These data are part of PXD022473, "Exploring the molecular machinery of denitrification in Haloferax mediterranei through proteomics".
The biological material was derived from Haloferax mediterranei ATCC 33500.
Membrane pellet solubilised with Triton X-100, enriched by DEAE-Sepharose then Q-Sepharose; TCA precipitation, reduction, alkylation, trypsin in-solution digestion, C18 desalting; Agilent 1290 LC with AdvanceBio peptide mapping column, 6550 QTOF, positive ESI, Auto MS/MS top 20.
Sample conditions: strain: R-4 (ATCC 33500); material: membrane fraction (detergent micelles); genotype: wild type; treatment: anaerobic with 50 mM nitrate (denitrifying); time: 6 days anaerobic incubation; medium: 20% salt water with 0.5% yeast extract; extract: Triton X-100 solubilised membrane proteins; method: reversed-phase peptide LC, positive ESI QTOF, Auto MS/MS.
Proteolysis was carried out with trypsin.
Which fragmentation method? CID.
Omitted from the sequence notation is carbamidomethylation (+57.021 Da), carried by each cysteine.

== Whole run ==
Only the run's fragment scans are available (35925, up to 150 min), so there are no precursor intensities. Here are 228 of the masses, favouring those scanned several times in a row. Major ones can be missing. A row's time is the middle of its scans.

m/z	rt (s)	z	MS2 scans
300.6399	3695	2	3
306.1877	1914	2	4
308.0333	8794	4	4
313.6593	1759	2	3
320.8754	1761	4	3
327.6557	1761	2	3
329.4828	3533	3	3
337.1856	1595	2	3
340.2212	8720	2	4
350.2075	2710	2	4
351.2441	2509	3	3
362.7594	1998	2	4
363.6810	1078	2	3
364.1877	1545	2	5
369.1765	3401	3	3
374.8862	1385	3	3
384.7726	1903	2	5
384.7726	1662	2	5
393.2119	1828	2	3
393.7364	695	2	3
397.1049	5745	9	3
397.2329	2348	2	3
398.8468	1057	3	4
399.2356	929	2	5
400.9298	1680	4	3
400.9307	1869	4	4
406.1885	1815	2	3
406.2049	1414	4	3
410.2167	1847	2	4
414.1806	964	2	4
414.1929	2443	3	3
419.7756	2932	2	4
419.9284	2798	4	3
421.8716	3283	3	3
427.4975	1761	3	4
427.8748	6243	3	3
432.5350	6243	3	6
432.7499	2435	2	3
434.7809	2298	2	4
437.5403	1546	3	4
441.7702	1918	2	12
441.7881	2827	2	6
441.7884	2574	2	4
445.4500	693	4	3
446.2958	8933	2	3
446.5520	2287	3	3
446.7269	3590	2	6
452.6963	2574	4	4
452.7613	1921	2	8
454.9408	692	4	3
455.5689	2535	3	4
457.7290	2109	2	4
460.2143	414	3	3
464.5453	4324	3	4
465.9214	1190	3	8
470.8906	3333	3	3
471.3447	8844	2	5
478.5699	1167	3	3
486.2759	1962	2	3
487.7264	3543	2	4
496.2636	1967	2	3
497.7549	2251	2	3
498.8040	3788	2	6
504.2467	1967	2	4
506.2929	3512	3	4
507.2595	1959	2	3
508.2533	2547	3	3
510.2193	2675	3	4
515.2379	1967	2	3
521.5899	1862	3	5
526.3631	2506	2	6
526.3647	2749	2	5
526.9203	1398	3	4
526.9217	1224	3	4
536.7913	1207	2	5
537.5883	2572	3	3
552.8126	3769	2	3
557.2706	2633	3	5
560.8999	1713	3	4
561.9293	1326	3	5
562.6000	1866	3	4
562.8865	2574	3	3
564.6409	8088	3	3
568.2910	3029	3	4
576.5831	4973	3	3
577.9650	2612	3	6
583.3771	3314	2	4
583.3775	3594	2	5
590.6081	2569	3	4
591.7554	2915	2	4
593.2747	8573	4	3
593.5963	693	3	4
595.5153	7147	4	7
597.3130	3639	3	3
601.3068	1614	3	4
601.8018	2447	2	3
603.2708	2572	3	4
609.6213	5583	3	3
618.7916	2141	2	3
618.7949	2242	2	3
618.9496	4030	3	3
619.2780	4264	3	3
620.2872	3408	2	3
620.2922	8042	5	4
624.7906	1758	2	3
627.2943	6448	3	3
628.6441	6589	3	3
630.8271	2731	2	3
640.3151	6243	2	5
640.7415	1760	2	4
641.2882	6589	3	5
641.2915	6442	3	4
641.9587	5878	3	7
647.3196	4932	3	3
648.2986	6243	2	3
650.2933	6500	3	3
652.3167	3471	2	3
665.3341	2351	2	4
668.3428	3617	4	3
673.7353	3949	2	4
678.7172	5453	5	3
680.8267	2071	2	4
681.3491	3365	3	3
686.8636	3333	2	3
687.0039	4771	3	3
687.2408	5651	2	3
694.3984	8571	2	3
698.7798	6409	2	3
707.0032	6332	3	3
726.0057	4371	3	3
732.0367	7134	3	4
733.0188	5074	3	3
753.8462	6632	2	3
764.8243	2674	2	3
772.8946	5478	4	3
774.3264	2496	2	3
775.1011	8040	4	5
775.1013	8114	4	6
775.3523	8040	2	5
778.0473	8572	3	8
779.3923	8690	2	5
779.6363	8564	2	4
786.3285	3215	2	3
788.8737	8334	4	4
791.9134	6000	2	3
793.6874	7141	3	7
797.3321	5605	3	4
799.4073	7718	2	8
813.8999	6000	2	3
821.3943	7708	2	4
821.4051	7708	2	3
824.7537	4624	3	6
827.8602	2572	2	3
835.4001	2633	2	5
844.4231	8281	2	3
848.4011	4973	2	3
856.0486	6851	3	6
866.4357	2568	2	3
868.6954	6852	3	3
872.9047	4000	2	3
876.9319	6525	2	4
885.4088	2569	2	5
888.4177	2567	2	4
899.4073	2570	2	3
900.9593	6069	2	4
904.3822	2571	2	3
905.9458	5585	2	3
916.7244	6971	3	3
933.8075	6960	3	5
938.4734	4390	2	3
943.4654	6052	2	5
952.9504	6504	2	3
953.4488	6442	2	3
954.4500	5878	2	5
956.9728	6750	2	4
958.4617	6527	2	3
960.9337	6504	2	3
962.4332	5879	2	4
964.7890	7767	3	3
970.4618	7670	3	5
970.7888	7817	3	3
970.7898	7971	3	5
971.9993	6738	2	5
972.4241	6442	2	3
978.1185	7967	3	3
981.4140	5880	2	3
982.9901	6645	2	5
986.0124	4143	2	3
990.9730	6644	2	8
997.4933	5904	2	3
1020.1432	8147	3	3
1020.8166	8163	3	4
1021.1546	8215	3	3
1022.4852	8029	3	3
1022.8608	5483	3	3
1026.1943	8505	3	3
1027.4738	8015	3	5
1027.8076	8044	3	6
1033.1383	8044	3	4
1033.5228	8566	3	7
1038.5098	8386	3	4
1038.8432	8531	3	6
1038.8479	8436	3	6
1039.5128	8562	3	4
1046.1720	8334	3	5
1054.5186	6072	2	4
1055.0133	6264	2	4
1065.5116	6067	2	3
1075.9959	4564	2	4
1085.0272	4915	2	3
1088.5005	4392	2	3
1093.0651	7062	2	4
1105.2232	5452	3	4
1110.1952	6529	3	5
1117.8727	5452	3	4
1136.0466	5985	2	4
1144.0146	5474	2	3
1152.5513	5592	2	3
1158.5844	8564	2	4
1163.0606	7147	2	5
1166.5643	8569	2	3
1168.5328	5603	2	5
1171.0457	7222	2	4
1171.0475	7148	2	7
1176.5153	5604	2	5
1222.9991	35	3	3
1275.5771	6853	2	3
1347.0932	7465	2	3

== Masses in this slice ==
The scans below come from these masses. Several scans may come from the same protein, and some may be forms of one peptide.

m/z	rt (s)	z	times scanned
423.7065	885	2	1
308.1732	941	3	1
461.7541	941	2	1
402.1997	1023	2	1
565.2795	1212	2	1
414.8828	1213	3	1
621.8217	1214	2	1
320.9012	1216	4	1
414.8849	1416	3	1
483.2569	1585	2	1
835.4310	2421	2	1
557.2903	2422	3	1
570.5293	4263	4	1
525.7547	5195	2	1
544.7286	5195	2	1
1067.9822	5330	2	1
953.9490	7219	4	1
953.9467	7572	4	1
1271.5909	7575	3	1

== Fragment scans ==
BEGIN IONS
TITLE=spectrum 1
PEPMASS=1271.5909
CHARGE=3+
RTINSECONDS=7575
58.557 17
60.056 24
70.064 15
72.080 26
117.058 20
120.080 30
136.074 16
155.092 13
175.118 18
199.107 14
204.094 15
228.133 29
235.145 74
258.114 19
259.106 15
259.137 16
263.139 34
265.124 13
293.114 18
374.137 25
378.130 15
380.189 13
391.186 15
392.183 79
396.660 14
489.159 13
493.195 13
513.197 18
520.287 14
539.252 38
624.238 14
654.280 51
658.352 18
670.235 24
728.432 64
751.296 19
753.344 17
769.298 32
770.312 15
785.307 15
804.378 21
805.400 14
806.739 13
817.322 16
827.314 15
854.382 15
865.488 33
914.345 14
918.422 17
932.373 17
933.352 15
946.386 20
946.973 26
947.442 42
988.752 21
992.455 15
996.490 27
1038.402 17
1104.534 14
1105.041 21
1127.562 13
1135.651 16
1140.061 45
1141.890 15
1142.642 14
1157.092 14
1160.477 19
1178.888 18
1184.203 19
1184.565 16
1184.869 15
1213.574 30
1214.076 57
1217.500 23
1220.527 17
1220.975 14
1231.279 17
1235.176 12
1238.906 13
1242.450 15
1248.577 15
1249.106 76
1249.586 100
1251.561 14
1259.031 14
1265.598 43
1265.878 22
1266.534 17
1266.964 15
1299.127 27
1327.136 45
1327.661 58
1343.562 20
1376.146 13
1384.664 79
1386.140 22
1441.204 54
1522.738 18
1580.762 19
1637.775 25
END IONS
Ions assigned: 392.183 = b3; 1384.664 = y25²⁺; 1249.106 = y22²⁺; 235.145 = a2; 728.432 = y6; 1214.076 = y21²⁺ 13C; 1441.204 = y26²⁺; 654.280 = b5; 1140.061 = y20²⁺; 1327.136 = y24²⁺; 1265.598 = prec-H2O³⁺; 539.252 = b4; 263.139 = b2; 865.488 = y7; 769.298 = b6; 1213.574 = y21²⁺; 120.080 = F immonium; 228.133 = int. GVA; 996.490 = y17²⁺; 946.973 = y16²⁺; 72.080 = V immonium; 1637.775 = y29²⁺; 1217.500 = b10; 1105.041 = y19²⁺ 13C; 751.296 = b6-H2O; 1160.477 = b9; 1522.738 = y27²⁺; 293.114 = int. YE; 175.118 = y1; 932.373 = b7; 136.074 = Y immonium; 70.064 = P immonium; 378.130 = int. FDD; 914.345 = b7-H2O; 1104.534 = y19²⁺; 1376.146 = y25-NH3²⁺
Shortlist:
- VYEFDDYLDGVAFATDVGEVAEEEFHHPEITIR (confidence 0.99)

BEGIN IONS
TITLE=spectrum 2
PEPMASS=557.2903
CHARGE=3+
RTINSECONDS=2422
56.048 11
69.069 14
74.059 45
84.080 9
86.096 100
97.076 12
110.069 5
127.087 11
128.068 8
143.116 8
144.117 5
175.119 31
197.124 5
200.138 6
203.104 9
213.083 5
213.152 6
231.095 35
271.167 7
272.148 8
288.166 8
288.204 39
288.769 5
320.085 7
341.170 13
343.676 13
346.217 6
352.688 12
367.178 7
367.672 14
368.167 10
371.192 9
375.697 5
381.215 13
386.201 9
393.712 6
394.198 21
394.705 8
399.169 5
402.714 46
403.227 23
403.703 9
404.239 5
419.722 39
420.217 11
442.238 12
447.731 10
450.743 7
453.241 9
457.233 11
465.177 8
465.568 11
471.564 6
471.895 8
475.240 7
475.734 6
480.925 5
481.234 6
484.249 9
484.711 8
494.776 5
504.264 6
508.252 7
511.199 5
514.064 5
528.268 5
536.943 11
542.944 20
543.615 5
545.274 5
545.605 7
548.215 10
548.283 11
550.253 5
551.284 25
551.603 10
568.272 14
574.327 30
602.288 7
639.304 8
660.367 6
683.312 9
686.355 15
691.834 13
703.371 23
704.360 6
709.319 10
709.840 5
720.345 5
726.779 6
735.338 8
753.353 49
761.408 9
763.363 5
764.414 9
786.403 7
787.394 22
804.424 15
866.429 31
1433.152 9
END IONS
Ions assigned: 86.096 = L/I immonium; 753.353 = b8; 402.714 = y6²⁺; 74.059 = T immonium; 288.204 = y2; 231.095 = int. TE; 866.429 = b9; 175.119 = y1; 574.327 = y4; 551.284 = prec-H2O³⁺; 703.371 = y5; 403.227 = y3; 787.394 = y6-NH3; 394.198 = y6-NH3²⁺; 686.355 = y5-NH3; 804.424 = y6; 568.272 = b5; 343.676 = y5-NH3²⁺; 691.834 = b13²⁺; 551.603 = prec-NH3³⁺; 368.167 = b8-H2O²⁺; 484.249 = b10²⁺; 203.104 = int. TT; 386.201 = y3-NH3; 453.241 = b4; 683.312 = b13-NH3²⁺; 735.338 = b8-H2O; 639.304 = b6; 450.743 = y7-NH3²⁺; 475.240 = b10-H2O²⁺; 786.403 = y6-H2O; 393.712 = y6-H2O²⁺; 110.069 = H immonium; 550.253 = b5-H2O
Shortlist:
- LTTHDAGGITEK(+43.01)DLR (confidence 0.90)

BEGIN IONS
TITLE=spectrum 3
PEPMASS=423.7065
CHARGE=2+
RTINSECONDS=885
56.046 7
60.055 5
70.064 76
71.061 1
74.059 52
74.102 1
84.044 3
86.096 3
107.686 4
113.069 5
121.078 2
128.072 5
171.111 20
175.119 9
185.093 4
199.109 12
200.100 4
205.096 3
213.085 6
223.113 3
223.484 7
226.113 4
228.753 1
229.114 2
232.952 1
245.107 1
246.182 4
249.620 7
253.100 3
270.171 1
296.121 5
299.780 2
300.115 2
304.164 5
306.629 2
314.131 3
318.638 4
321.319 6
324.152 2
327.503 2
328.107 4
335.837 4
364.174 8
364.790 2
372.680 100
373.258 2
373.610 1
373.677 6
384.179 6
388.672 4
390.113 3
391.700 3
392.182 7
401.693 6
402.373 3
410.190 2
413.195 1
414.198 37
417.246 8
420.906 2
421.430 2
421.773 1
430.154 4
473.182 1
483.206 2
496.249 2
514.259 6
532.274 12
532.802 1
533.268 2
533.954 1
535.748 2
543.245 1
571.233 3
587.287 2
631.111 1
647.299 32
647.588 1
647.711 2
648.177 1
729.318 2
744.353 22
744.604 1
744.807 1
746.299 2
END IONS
Ions assigned: 372.680 = y6²⁺; 70.064 = P immonium; 74.059 = a1; 414.198 = prec-H2O²⁺; 647.299 = y5; 744.353 = y6; 171.111 = a2; 199.109 = b2; 532.274 = y4; 175.119 = y1; 417.246 = y3; 514.259 = y4-H2O; 213.085 = int. PD; 304.164 = y2; 296.121 = b3-H2O; 185.093 = int. PD-CO; 86.096 = L/I immonium; 314.131 = b3; 84.044 = E-H2O immonium; 324.152 = y5²⁺
Shortlist:
- TPDDLER selected as M+1 (confidence 0.80)

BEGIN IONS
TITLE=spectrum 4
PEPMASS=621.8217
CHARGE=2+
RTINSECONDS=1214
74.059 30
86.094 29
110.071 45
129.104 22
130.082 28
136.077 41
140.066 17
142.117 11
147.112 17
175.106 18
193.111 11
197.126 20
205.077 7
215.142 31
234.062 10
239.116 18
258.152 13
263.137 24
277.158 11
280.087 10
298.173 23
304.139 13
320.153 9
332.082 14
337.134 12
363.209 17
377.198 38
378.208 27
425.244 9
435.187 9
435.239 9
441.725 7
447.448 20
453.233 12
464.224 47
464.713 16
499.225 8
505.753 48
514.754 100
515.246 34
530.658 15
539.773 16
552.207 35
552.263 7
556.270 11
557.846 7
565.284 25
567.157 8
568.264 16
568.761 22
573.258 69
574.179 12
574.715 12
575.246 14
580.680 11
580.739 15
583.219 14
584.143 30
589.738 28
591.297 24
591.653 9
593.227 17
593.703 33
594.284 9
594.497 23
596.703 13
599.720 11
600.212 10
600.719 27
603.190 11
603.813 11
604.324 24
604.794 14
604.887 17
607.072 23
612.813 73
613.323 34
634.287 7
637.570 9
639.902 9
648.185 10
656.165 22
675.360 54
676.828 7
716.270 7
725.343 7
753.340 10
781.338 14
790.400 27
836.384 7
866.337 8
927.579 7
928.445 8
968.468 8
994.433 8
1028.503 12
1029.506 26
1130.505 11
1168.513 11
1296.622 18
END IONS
Compared with scan 2, this peptide measures about 427.22 Da lighter. The peaks in common include scan 2's b4, b5 and b8. Moved by the same mass: scan 2's y4 to 147.112 (y1 here), y6 to 377.198 (y3 here).
Ions assigned: 514.754 = y10²⁺; 612.813 = prec-H2O²⁺; 675.360 = y7; 505.753 = y10-H2O²⁺; 464.224 = y9²⁺; 110.071 = H immonium; 377.198 = y3; 215.142 = b2; 74.059 = T immonium; 86.094 = L/I immonium; 790.400 = y8; 565.284 = y11²⁺; 604.324 = y6; 298.173 = b3-H2O; 197.126 = b2-H2O; 147.112 = y1; 539.773 = b11-H2O²⁺; 568.264 = b5; 453.233 = b4; 1028.503 = y10; 556.270 = y11-H2O²⁺; 753.340 = b8; 435.239 = b4-H2O; 320.153 = b6²⁺; 425.244 = a4
Shortlist:
- LTTHDAGGITEK (confidence 0.99)

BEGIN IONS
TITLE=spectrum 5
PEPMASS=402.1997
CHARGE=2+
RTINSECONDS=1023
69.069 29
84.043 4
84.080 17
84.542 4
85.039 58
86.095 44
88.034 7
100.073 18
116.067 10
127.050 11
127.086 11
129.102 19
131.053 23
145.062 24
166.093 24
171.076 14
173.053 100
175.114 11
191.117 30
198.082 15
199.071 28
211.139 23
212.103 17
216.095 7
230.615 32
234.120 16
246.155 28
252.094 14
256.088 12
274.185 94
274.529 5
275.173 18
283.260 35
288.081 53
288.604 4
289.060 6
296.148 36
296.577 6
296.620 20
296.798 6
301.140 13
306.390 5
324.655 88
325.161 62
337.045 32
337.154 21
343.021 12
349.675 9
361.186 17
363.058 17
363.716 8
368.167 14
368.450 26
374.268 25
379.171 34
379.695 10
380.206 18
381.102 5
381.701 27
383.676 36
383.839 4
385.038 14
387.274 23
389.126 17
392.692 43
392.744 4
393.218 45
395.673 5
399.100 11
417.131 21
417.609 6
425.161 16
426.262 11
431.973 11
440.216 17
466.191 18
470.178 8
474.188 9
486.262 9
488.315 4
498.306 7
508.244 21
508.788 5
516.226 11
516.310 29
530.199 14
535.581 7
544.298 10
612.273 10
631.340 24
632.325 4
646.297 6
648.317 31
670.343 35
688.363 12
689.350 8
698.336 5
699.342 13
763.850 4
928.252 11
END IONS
Ions assigned: 173.053 = b2; 274.185 = y2; 288.081 = b3; 86.095 = L/I immonium; 670.343 = y6-H2O; 516.310 = y4; 631.340 = y5; 145.062 = a2; 387.274 = y3; 417.131 = b4; 389.126 = a4; 530.199 = b5; 688.363 = y6; 498.306 = y4-H2O; 84.043 = E-H2O immonium
Shortlist:
- DGDEIVR (confidence 0.95)

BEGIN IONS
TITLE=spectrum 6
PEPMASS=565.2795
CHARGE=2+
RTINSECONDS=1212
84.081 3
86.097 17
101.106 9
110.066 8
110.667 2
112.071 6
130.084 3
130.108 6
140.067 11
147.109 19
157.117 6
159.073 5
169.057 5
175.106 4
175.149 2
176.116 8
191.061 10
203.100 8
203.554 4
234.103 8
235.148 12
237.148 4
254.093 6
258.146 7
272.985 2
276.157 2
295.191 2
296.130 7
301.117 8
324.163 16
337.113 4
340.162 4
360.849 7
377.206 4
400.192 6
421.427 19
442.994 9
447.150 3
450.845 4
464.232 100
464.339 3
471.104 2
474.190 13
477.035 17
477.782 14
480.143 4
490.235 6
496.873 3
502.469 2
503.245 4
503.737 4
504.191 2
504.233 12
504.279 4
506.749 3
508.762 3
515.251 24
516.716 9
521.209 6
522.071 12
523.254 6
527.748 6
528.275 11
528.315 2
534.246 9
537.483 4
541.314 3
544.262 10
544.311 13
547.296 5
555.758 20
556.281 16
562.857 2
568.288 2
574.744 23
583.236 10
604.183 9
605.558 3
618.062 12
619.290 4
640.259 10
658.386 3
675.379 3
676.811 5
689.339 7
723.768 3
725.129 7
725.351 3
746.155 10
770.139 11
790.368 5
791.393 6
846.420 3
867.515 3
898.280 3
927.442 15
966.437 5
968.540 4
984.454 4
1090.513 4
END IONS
Relative to scan 4, the neutral mass is about 113.08 Da lighter. Shared peaks include scan 4's y3 and y9²⁺. Moved by the same mass: that scan's b8 to 640.259 (b7 here).
Ions assigned: 464.232 = y9²⁺; 86.097 = L/I immonium; 556.281 = prec-H2O²⁺; 927.442 = y9; 640.259 = b7; 583.236 = b6; 101.106 = K immonium; 203.100 = b2; 301.117 = int. DAGG; 258.146 = y2-H2O; 377.206 = y3; 175.106 = a2; 340.162 = b3; 84.081 = K-NH3 immonium; 675.379 = y7; 130.084 = y1-NH3; 276.157 = y2
Shortlist:
- TTHDAGGITEK (confidence 0.98)

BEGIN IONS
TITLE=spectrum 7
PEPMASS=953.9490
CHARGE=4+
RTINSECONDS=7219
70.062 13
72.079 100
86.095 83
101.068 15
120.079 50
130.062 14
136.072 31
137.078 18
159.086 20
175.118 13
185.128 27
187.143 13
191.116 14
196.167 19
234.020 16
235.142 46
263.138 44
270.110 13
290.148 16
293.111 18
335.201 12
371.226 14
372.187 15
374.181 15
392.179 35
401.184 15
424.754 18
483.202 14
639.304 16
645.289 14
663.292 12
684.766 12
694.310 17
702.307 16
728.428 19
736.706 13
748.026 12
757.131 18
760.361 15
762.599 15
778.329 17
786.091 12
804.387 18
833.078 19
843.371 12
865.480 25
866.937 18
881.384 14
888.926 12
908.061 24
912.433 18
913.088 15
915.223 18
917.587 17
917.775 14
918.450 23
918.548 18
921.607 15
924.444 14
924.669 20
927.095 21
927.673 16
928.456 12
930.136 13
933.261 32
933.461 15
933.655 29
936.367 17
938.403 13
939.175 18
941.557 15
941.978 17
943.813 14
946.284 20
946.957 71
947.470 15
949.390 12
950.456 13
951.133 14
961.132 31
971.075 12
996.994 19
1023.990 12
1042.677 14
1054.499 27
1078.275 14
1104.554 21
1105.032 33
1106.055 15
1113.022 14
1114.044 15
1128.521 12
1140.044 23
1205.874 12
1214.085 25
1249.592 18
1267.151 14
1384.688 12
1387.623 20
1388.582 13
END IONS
The same neutral mass as scan 1, in a different charge state, but 6 min earlier. Recurring here: scan 1's b2, b3, y1, y6, y7, y16²⁺, y20²⁺ and y25²⁺.
Ions assigned: 72.079 = V immonium; 86.095 = L/I immonium; 946.957 = y16²⁺; 120.079 = F immonium; 235.142 = a2; 263.138 = b2; 392.179 = b3; 961.132 = y26³⁺; 865.480 = y7; 1140.044 = y20²⁺; 918.450 = y15²⁺; 1387.623 = b12; 728.428 = y6; 833.078 = y22³⁺; 804.387 = y13²⁺; 290.148 = int. AFA; 760.361 = y20³⁺; 175.118 = y1; 1384.688 = y25²⁺
Shortlist:
- VYEFDDYLDGVAFATDVGEVAEEEFHHPEITIR (confidence 0.90)

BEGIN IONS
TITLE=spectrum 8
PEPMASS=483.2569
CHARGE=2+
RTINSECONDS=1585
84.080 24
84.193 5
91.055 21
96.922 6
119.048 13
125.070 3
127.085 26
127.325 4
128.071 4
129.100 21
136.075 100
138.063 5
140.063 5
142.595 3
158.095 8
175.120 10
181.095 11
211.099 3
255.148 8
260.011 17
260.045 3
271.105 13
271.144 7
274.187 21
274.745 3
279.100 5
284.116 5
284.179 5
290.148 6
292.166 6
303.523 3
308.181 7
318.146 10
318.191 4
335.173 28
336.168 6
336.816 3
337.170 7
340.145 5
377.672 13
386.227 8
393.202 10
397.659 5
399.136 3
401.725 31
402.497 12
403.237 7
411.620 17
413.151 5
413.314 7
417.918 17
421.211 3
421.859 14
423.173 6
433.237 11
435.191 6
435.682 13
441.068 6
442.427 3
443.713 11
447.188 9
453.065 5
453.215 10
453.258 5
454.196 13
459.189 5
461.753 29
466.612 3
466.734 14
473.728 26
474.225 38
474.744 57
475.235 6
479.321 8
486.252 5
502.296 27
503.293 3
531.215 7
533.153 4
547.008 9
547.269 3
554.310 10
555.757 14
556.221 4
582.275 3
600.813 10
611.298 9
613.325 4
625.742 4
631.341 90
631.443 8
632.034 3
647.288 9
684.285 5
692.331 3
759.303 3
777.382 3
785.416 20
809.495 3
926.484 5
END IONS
Ions assigned: 136.075 = Y immonium; 631.341 = y5; 474.744 = prec-NH3²⁺; 401.725 = y6²⁺; 335.173 = b2; 502.296 = y4; 274.187 = y2; 785.416 = y6-NH3; 175.120 = y1; 318.146 = b2-NH3; 447.188 = b3-NH3; 158.095 = y1-NH3; 403.237 = y3; 613.325 = y5-H2O; 692.331 = b5
Shortlist:
- YK(+43.01)EVEVR (confidence 0.90)

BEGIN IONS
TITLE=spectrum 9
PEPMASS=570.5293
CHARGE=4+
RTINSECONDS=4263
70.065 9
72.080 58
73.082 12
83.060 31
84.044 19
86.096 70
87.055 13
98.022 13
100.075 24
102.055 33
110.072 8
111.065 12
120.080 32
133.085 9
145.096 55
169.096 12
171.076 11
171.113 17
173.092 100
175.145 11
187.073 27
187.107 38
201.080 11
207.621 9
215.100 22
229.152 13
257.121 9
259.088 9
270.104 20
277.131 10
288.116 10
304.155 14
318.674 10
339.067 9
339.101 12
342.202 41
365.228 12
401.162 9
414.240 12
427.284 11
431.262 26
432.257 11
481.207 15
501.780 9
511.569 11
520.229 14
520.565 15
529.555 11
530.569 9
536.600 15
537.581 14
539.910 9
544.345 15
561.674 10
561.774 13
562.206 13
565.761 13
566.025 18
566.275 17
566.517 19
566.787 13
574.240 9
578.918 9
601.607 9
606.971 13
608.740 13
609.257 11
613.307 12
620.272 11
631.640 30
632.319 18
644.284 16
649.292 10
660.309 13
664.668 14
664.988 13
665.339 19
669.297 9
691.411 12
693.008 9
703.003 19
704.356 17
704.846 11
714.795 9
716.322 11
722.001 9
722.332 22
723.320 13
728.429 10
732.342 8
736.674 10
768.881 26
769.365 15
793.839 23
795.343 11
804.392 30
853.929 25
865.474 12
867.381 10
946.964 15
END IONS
Relative to scan 1, the neutral mass is about 1533.66 Da lighter. Recurring here: scan 1's y6, y7 and y16²⁺.
Ions assigned: 173.092 = b2; 86.096 = L/I immonium; 72.080 = V immonium; 145.096 = a2; 102.055 = E immonium; 120.080 = F immonium; 631.640 = y16³⁺; 804.392 = y13²⁺; 768.881 = y12²⁺; 853.929 = y14²⁺; 270.104 = b3-H2O; 84.044 = E-H2O immonium; 703.003 = y18³⁺; 566.025 = prec-H2O⁴⁺; 704.356 = y11²⁺; 566.275 = prec-NH3⁴⁺; 536.600 = y13³⁺; 946.964 = y16²⁺; 664.668 = y17³⁺; 865.474 = y7; 73.082 = V immonium 13C; 728.429 = y6; 288.116 = b3; 70.065 = P immonium; 501.780 = y8²⁺; 110.072 = H immonium
Shortlist:
- ATDVGEVAEEEFHHPEITIR (confidence 0.99)

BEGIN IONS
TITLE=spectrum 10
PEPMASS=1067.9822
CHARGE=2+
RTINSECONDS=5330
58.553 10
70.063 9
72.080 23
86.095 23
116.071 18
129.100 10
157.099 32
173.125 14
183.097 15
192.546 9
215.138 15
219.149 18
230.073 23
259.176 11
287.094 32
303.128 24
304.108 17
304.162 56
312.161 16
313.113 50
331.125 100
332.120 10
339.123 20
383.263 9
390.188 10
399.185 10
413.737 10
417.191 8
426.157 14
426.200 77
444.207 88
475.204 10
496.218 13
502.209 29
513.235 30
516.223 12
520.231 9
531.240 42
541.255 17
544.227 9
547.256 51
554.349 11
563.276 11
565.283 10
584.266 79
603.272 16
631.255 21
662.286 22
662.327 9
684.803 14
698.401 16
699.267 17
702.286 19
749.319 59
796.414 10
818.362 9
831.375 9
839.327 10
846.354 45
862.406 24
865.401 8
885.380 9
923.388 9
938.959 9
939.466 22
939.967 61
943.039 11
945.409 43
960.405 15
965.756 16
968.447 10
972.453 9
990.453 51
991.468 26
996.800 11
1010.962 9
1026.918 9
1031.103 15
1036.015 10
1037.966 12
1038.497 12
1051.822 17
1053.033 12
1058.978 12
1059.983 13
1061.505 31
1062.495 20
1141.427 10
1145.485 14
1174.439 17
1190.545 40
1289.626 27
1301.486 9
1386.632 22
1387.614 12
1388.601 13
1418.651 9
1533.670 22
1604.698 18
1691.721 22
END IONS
Ions assigned: 331.125 = b3; 444.207 = b4; 584.266 = b6-H2O; 426.200 = b4-H2O; 749.319 = y6; 304.162 = y2; 547.256 = y4; 990.453 = y8; 313.113 = b3-H2O; 846.354 = b8; 945.409 = b9; 531.240 = b5; 1190.545 = y10; 1061.505 = y9; 513.235 = b5-H2O; 1289.626 = y11; 862.406 = y7; 303.128 = a3; 86.095 = L/I immonium; 230.073 = b2; 72.080 = V immonium; 1691.721 = y15; 662.286 = y5; 1386.632 = b13; 1533.670 = y13; 1604.698 = y14; 215.138 = int. TL; 1145.485 = b11; 1058.978 = prec-H2O²⁺; 1010.962 = y18²⁺; 1418.651 = y12; 972.453 = y8-H2O
Shortlist:
- (+43.01)-ADTLSADEVEAQLSDGWER (confidence 0.90)

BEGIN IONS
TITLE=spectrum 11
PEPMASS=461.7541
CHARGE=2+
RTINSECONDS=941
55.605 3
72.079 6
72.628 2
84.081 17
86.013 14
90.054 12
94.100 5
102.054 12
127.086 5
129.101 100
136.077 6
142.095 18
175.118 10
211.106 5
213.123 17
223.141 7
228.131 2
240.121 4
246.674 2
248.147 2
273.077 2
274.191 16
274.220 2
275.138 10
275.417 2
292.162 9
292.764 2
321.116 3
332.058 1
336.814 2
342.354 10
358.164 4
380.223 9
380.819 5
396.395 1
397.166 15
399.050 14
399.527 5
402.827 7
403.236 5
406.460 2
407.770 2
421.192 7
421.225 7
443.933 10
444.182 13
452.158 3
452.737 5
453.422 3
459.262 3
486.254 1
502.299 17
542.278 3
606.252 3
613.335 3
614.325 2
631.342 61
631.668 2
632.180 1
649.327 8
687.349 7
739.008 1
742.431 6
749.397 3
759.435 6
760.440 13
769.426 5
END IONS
Relative to scan 8, the neutral mass is about 43.01 Da lighter. Shared peaks include that scan's y1, y2, y3, y4 and y5. Shifted by that mass, divided by the ion's charge: scan 8's b2 to 292.162, b5 to 649.327, y6²⁺ to 380.223.
Ions assigned: 631.342 = y5; 502.299 = y4; 84.081 = K-NH3 immonium; 274.191 = y2; 102.054 = E immonium; 275.138 = b2-NH3; 175.118 = y1; 292.162 = b2; 380.223 = y6²⁺; 649.327 = b5; 759.435 = y6; 72.079 = V immonium; 136.077 = Y immonium; 403.236 = y3; 358.164 = int. EVE; 613.335 = y5-H2O; 614.325 = y5-NH3; 486.254 = int. KEVE
Shortlist:
- YKEVEVR (confidence 0.99)

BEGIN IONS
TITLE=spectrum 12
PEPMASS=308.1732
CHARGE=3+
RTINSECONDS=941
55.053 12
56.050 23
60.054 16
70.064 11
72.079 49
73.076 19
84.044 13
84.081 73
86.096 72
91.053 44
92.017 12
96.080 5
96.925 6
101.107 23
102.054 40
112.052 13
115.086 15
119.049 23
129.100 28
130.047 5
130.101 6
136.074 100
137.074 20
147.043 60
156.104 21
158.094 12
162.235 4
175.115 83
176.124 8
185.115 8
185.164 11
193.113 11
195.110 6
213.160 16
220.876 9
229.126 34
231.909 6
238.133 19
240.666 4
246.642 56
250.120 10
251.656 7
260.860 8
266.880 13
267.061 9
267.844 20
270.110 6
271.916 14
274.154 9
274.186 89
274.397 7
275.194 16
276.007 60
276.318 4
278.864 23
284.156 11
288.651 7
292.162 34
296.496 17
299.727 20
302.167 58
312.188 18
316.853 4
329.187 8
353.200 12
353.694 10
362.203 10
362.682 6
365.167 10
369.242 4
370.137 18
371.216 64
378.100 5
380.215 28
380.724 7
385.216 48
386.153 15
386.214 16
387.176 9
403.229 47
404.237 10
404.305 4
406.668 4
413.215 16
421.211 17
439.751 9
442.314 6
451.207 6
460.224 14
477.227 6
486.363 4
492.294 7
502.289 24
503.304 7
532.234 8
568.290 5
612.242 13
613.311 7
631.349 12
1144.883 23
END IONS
Same neutral mass as scan 11, at another charge and at about the same time. Shared peaks include scan 11's b2, y2, y3, y4, y5 and y6²⁺.
Ions assigned: 136.074 = Y immonium; 274.186 = y2; 84.081 = K-NH3 immonium; 371.216 = y6-H2O²⁺; 302.167 = prec-H2O³⁺; 72.079 = V immonium; 385.216 = y3-H2O; 403.229 = y3; 102.054 = E immonium; 292.162 = b2; 380.215 = y6²⁺; 502.289 = y4; 101.107 = K immonium; 421.211 = b3; 84.044 = E-H2O immonium; 158.094 = y1-NH3; 631.349 = y5; 193.113 = y3-H2O²⁺; 274.154 = b2-H2O; 251.656 = y4²⁺
Shortlist:
- YKEVEVR (confidence 0.98)

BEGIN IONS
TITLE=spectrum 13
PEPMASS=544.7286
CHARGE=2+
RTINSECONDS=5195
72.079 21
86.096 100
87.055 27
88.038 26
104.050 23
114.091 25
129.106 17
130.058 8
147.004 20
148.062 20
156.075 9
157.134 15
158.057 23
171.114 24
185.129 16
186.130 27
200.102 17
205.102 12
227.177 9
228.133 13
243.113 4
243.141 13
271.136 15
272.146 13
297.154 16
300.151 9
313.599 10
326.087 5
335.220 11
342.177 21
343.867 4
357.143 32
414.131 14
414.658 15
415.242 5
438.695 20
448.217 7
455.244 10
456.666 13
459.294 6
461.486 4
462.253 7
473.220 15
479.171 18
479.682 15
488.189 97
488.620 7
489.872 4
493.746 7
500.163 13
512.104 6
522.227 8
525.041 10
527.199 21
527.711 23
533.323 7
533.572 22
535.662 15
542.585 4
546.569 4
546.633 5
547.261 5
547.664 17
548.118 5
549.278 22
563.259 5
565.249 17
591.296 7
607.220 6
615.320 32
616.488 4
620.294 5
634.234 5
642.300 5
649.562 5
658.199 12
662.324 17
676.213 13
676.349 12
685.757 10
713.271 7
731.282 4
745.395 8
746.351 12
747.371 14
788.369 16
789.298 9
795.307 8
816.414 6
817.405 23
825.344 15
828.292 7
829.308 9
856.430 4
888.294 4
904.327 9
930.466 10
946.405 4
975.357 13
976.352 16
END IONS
Ions assigned: 86.096 = L/I immonium; 114.091 = y1-H2O; 185.129 = b2; 976.352 = y8 13C; 157.134 = a2; 975.357 = y8; 676.213 = y5; 658.199 = y5-H2O; 300.151 = b3; 789.298 = y6; 904.327 = y7; 713.271 = b6
Shortlist:
- LADLFDDEL with a calcium ion in place of two protons (+37.947 Da) (unlocalised) (confidence 0.40)

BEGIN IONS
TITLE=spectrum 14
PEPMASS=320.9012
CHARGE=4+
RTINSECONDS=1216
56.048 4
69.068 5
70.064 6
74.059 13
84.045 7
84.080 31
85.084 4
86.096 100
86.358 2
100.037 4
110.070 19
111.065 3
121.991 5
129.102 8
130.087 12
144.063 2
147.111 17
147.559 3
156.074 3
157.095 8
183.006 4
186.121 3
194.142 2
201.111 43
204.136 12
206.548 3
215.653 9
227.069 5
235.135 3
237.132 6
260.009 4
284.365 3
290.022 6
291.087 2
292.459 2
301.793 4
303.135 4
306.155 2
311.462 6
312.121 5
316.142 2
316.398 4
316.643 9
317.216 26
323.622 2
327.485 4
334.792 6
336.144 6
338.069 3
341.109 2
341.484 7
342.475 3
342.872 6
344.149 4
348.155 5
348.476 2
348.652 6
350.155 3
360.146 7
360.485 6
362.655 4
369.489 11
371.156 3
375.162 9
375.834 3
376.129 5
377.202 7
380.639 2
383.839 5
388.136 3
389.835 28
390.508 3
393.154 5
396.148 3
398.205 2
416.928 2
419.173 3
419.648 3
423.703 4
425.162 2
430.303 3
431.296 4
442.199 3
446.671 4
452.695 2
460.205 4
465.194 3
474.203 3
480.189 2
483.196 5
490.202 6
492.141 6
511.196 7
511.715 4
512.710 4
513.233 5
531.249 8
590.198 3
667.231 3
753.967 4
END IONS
Ions assigned: no assignments
Shortlist: unknown

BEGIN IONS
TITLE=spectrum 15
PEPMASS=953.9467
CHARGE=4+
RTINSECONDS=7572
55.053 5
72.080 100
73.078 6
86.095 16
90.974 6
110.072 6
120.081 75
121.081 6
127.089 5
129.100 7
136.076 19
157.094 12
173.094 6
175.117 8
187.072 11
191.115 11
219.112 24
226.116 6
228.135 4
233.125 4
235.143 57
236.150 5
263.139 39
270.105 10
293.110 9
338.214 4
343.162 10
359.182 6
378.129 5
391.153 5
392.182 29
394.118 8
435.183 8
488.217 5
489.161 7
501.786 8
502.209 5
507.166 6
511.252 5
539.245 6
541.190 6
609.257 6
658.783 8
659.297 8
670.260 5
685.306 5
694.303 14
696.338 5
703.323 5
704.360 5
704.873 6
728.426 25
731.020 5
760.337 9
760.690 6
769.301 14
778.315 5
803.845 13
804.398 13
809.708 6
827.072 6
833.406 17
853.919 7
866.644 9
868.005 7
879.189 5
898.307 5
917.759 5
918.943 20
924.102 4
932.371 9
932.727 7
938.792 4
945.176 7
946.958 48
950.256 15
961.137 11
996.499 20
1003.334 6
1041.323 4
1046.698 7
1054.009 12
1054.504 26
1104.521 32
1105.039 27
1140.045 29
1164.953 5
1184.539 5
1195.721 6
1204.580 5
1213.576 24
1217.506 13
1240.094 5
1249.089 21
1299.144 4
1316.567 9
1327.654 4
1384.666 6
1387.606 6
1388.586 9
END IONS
Same neutral mass as scan 1, in a different charge state and at about the same time. Recurring here: scan 1's y6, y16²⁺, y17²⁺, y19²⁺, y20²⁺, y21²⁺, y22²⁺ and y25²⁺.
Ions assigned: 72.080 = V immonium; 120.081 = F immonium; 235.143 = a2; 946.958 = y16²⁺; 263.139 = b2; 1104.521 = y19²⁺; 392.182 = b3; 1140.045 = y20²⁺; 1054.504 = y18²⁺ 13C; 728.426 = y6; 1213.576 = y21²⁺; 219.112 = int. AF; 1249.089 = y22²⁺; 996.499 = y17²⁺; 136.076 = Y immonium; 86.095 = L/I immonium; 769.301 = b6; 1217.506 = b10; 804.398 = y13²⁺; 1054.009 = y18²⁺; 187.072 = int. GE; 961.137 = y26³⁺; 343.162 = int. DGVA; 1316.567 = b11; 932.371 = b7; 501.786 = y8²⁺; 175.117 = y1; 853.919 = y14²⁺; 173.094 = int. AT; 539.245 = b4; 541.190 = int. FDDY; 1387.606 = b12; 110.072 = H immonium; 1384.666 = y25²⁺; 1240.094 = y22-H2O²⁺; 511.252 = a4; 704.360 = y11²⁺; 378.129 = int. FDD; 1204.580 = y21-H2O²⁺; 228.135 = int. GVA
Shortlist:
- VYEFDDYLDGVAFATDVGEVAEEEFHHPEITIR (confidence 0.99)

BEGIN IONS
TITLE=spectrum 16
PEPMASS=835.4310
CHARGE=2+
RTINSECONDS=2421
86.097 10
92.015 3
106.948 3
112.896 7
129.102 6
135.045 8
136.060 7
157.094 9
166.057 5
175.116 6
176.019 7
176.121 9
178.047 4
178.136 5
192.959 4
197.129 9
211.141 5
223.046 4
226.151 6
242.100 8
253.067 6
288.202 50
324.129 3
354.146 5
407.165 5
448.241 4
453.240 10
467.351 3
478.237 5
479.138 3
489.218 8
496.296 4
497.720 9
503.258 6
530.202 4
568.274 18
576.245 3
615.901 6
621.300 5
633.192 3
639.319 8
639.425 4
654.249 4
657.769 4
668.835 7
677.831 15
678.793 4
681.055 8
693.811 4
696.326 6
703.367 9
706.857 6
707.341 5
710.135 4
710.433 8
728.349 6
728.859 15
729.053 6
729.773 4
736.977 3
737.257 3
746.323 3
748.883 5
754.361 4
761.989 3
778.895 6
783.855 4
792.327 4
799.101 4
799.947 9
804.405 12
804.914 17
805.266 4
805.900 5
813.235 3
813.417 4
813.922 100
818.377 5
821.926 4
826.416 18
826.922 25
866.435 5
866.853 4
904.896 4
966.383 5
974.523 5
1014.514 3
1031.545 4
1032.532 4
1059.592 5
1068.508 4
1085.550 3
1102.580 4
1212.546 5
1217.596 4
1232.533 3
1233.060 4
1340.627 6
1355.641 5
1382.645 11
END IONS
Same neutral mass as scan 2, at another charge and at about the same time. Recurring here: scan 2's b4, b5, b6, b9, y1, y2 and y5.
Ions assigned: 288.202 = y2; 826.922 = prec-NH3²⁺; 826.416 = prec-H2O²⁺; 568.274 = b5; 677.831 = y12²⁺; 804.405 = y6; 1382.645 = b13; 453.240 = b4; 86.097 = L/I immonium; 197.129 = b2-H2O; 703.367 = y5; 639.319 = b6; 668.835 = y12-H2O²⁺; 778.895 = y14²⁺; 728.349 = y13²⁺; 696.326 = b7; 175.116 = y1; 866.435 = b9; 621.300 = b6-H2O; 974.523 = y8; 1217.596 = y11; 1031.545 = y9; 1102.580 = y10; 1014.514 = y9-NH3; 324.129 = int. HDA; 1085.550 = y10-NH3
Shortlist:
- LTTHDAGGITEK(+43.01)DLR (confidence 0.85)

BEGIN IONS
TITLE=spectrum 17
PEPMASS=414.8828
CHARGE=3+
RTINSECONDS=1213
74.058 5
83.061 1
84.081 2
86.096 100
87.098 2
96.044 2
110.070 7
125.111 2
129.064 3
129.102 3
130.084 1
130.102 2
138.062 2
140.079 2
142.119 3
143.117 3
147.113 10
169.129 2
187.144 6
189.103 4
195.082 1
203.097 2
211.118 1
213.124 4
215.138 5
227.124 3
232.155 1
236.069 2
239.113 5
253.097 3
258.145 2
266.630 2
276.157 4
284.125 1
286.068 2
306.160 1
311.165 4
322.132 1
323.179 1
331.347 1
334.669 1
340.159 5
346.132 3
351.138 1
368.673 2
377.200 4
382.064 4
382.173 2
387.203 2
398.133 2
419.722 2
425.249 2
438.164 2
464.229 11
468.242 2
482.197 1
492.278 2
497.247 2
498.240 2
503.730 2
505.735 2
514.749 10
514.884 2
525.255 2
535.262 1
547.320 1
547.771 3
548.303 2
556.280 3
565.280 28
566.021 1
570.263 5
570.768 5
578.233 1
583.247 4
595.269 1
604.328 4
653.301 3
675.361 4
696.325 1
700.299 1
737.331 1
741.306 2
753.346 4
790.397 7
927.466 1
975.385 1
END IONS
The same neutral mass as scan 4, in a different charge state and at about the same time. Recurring here: that scan's y1, y3, y6, y7, y8, y9²⁺, y10²⁺ and y11²⁺.
Ions assigned: 86.096 = L/I immonium; 565.280 = y11²⁺; 464.229 = y9²⁺; 514.749 = y10²⁺; 147.113 = y1; 790.397 = y8; 110.070 = H immonium; 187.144 = a2; 215.138 = b2; 239.113 = int. TH; 340.159 = int. TTH; 753.346 = b8; 189.103 = y3²⁺; 604.328 = y6; 276.157 = y2; 675.361 = y7; 377.200 = y3; 129.102 = y1-H2O; 129.064 = int. AG; 556.280 = y11-H2O²⁺; 227.124 = b4²⁺; 258.145 = y2-H2O; 87.098 = L/I immonium 13C; 84.081 = K-NH3 immonium; 130.084 = y1-NH3; 927.466 = y9; 696.325 = b7; 211.118 = int. TH-CO
Shortlist:
- LTTHDAGGITEK (confidence 0.99)

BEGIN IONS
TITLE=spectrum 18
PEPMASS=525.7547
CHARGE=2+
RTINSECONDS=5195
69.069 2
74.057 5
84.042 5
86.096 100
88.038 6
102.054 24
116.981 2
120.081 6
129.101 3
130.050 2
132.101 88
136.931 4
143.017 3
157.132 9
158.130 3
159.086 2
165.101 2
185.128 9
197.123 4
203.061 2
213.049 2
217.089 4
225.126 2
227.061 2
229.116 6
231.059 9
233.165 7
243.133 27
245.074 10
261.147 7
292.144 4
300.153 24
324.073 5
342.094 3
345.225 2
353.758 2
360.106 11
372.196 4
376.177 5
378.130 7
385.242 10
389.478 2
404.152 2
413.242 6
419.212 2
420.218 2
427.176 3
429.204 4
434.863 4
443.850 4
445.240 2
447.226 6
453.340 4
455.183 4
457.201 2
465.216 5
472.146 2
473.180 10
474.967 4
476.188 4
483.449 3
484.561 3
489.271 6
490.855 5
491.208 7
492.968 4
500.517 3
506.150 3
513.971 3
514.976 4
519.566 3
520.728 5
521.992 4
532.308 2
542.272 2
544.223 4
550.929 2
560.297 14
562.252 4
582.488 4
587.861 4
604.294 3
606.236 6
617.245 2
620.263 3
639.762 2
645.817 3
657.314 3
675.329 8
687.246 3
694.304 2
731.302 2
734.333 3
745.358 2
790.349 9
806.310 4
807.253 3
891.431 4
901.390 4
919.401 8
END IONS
Ions assigned: 86.096 = L/I immonium; 132.101 = y1; 243.133 = y2-H2O; 300.153 = b3; 102.054 = E immonium; 560.297 = b5; 473.180 = y4-H2O; 245.074 = int. DE; 385.242 = a4; 790.349 = b7; 157.132 = a2; 185.128 = b2; 231.059 = int. DD; 919.401 = b8; 675.329 = b6; 378.130 = int. FDD; 261.147 = y2; 491.208 = y4; 88.038 = D immonium; 120.081 = F immonium; 413.242 = b4; 229.116 = int. DL; 447.226 = int. ADLF; 376.177 = y3; 901.390 = b8-H2O; 620.263 = y5-H2O; 657.314 = b6-H2O; 532.308 = a5
Shortlist:
- LADLFDDEL (confidence 0.99)

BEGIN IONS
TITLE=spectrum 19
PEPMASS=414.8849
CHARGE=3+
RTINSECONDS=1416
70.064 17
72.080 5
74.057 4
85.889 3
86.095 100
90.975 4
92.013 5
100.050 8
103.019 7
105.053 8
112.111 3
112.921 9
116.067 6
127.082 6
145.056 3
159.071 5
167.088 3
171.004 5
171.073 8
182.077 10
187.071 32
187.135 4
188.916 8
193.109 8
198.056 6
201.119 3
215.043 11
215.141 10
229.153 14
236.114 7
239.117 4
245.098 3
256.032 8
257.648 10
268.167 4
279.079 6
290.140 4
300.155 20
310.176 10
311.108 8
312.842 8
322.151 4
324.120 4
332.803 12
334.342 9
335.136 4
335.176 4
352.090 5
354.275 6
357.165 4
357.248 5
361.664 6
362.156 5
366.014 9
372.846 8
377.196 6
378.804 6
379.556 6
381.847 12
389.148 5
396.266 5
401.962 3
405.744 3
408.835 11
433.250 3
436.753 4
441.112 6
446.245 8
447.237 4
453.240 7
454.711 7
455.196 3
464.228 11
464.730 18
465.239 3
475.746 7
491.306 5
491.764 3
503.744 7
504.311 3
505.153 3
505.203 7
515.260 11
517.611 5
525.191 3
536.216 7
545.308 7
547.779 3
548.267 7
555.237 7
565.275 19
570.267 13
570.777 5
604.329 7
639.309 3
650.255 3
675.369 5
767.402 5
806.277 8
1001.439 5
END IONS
Same neutral mass as scan 4, in a different charge state, but 3 min later. Shared peaks include that scan's b2, b4, y3, y6, y7, y9²⁺ and y11²⁺.
Ions assigned: 86.095 = L/I immonium; 565.275 = y11²⁺; 464.228 = y9²⁺; 215.141 = b2; 604.329 = y6; 453.240 = b4; 377.196 = y3; 675.369 = y7; 639.309 = b6
Shortlist:
- LTTHDAGGITEK (confidence 0.98)

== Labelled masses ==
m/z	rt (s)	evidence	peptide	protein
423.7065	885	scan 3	TPDDLER selected as M+1 (uncertain)	yusM, if the peptide is right
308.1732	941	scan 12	YKEVEVR	phhB
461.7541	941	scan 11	YKEVEVR	phhB
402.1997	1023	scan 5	DGDEIVR	phhB
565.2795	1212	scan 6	TTHDAGGITEK	phhB
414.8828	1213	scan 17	LTTHDAGGITEK	phhB
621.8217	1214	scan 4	LTTHDAGGITEK	phhB
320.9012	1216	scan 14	not assigned	-
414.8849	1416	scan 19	LTTHDAGGITEK	phhB
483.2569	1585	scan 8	YK(+43.01)EVEVR	phhB
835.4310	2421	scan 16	LTTHDAGGITEK(+43.01)DLR	phhB
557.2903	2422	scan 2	LTTHDAGGITEK(+43.01)DLR	phhB
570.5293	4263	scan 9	ATDVGEVAEEEFHHPEITIR	phhB
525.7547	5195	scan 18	LADLFDDEL	phhB
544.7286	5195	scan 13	LADLFDDEL + a calcium ion in place of two protons (+37.947 Da) (site open) (only a guess)	phhB, if the peptide is right
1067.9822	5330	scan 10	(+43.01)-ADTLSADEVEAQLSDGWER	phhB
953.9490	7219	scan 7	VYEFDDYLDGVAFATDVGEVAEEEFHHPEITIR	phhB
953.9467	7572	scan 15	VYEFDDYLDGVAFATDVGEVAEEEFHHPEITIR	phhB
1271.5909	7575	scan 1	VYEFDDYLDGVAFATDVGEVAEEEFHHPEITIR	phhB

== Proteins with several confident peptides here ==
- Scans 1, 2, 4, 5, 6, 7, 8, 9, 10, 11, 12, 15, 16, 17, 18 and 19: 9 peptides of Putative pterin-4-alpha-carbinolamine dehydratase (phhB, I3R6Z6). These scans cover residues 2-91 of its 91 residues. Scan 13 may belong here too.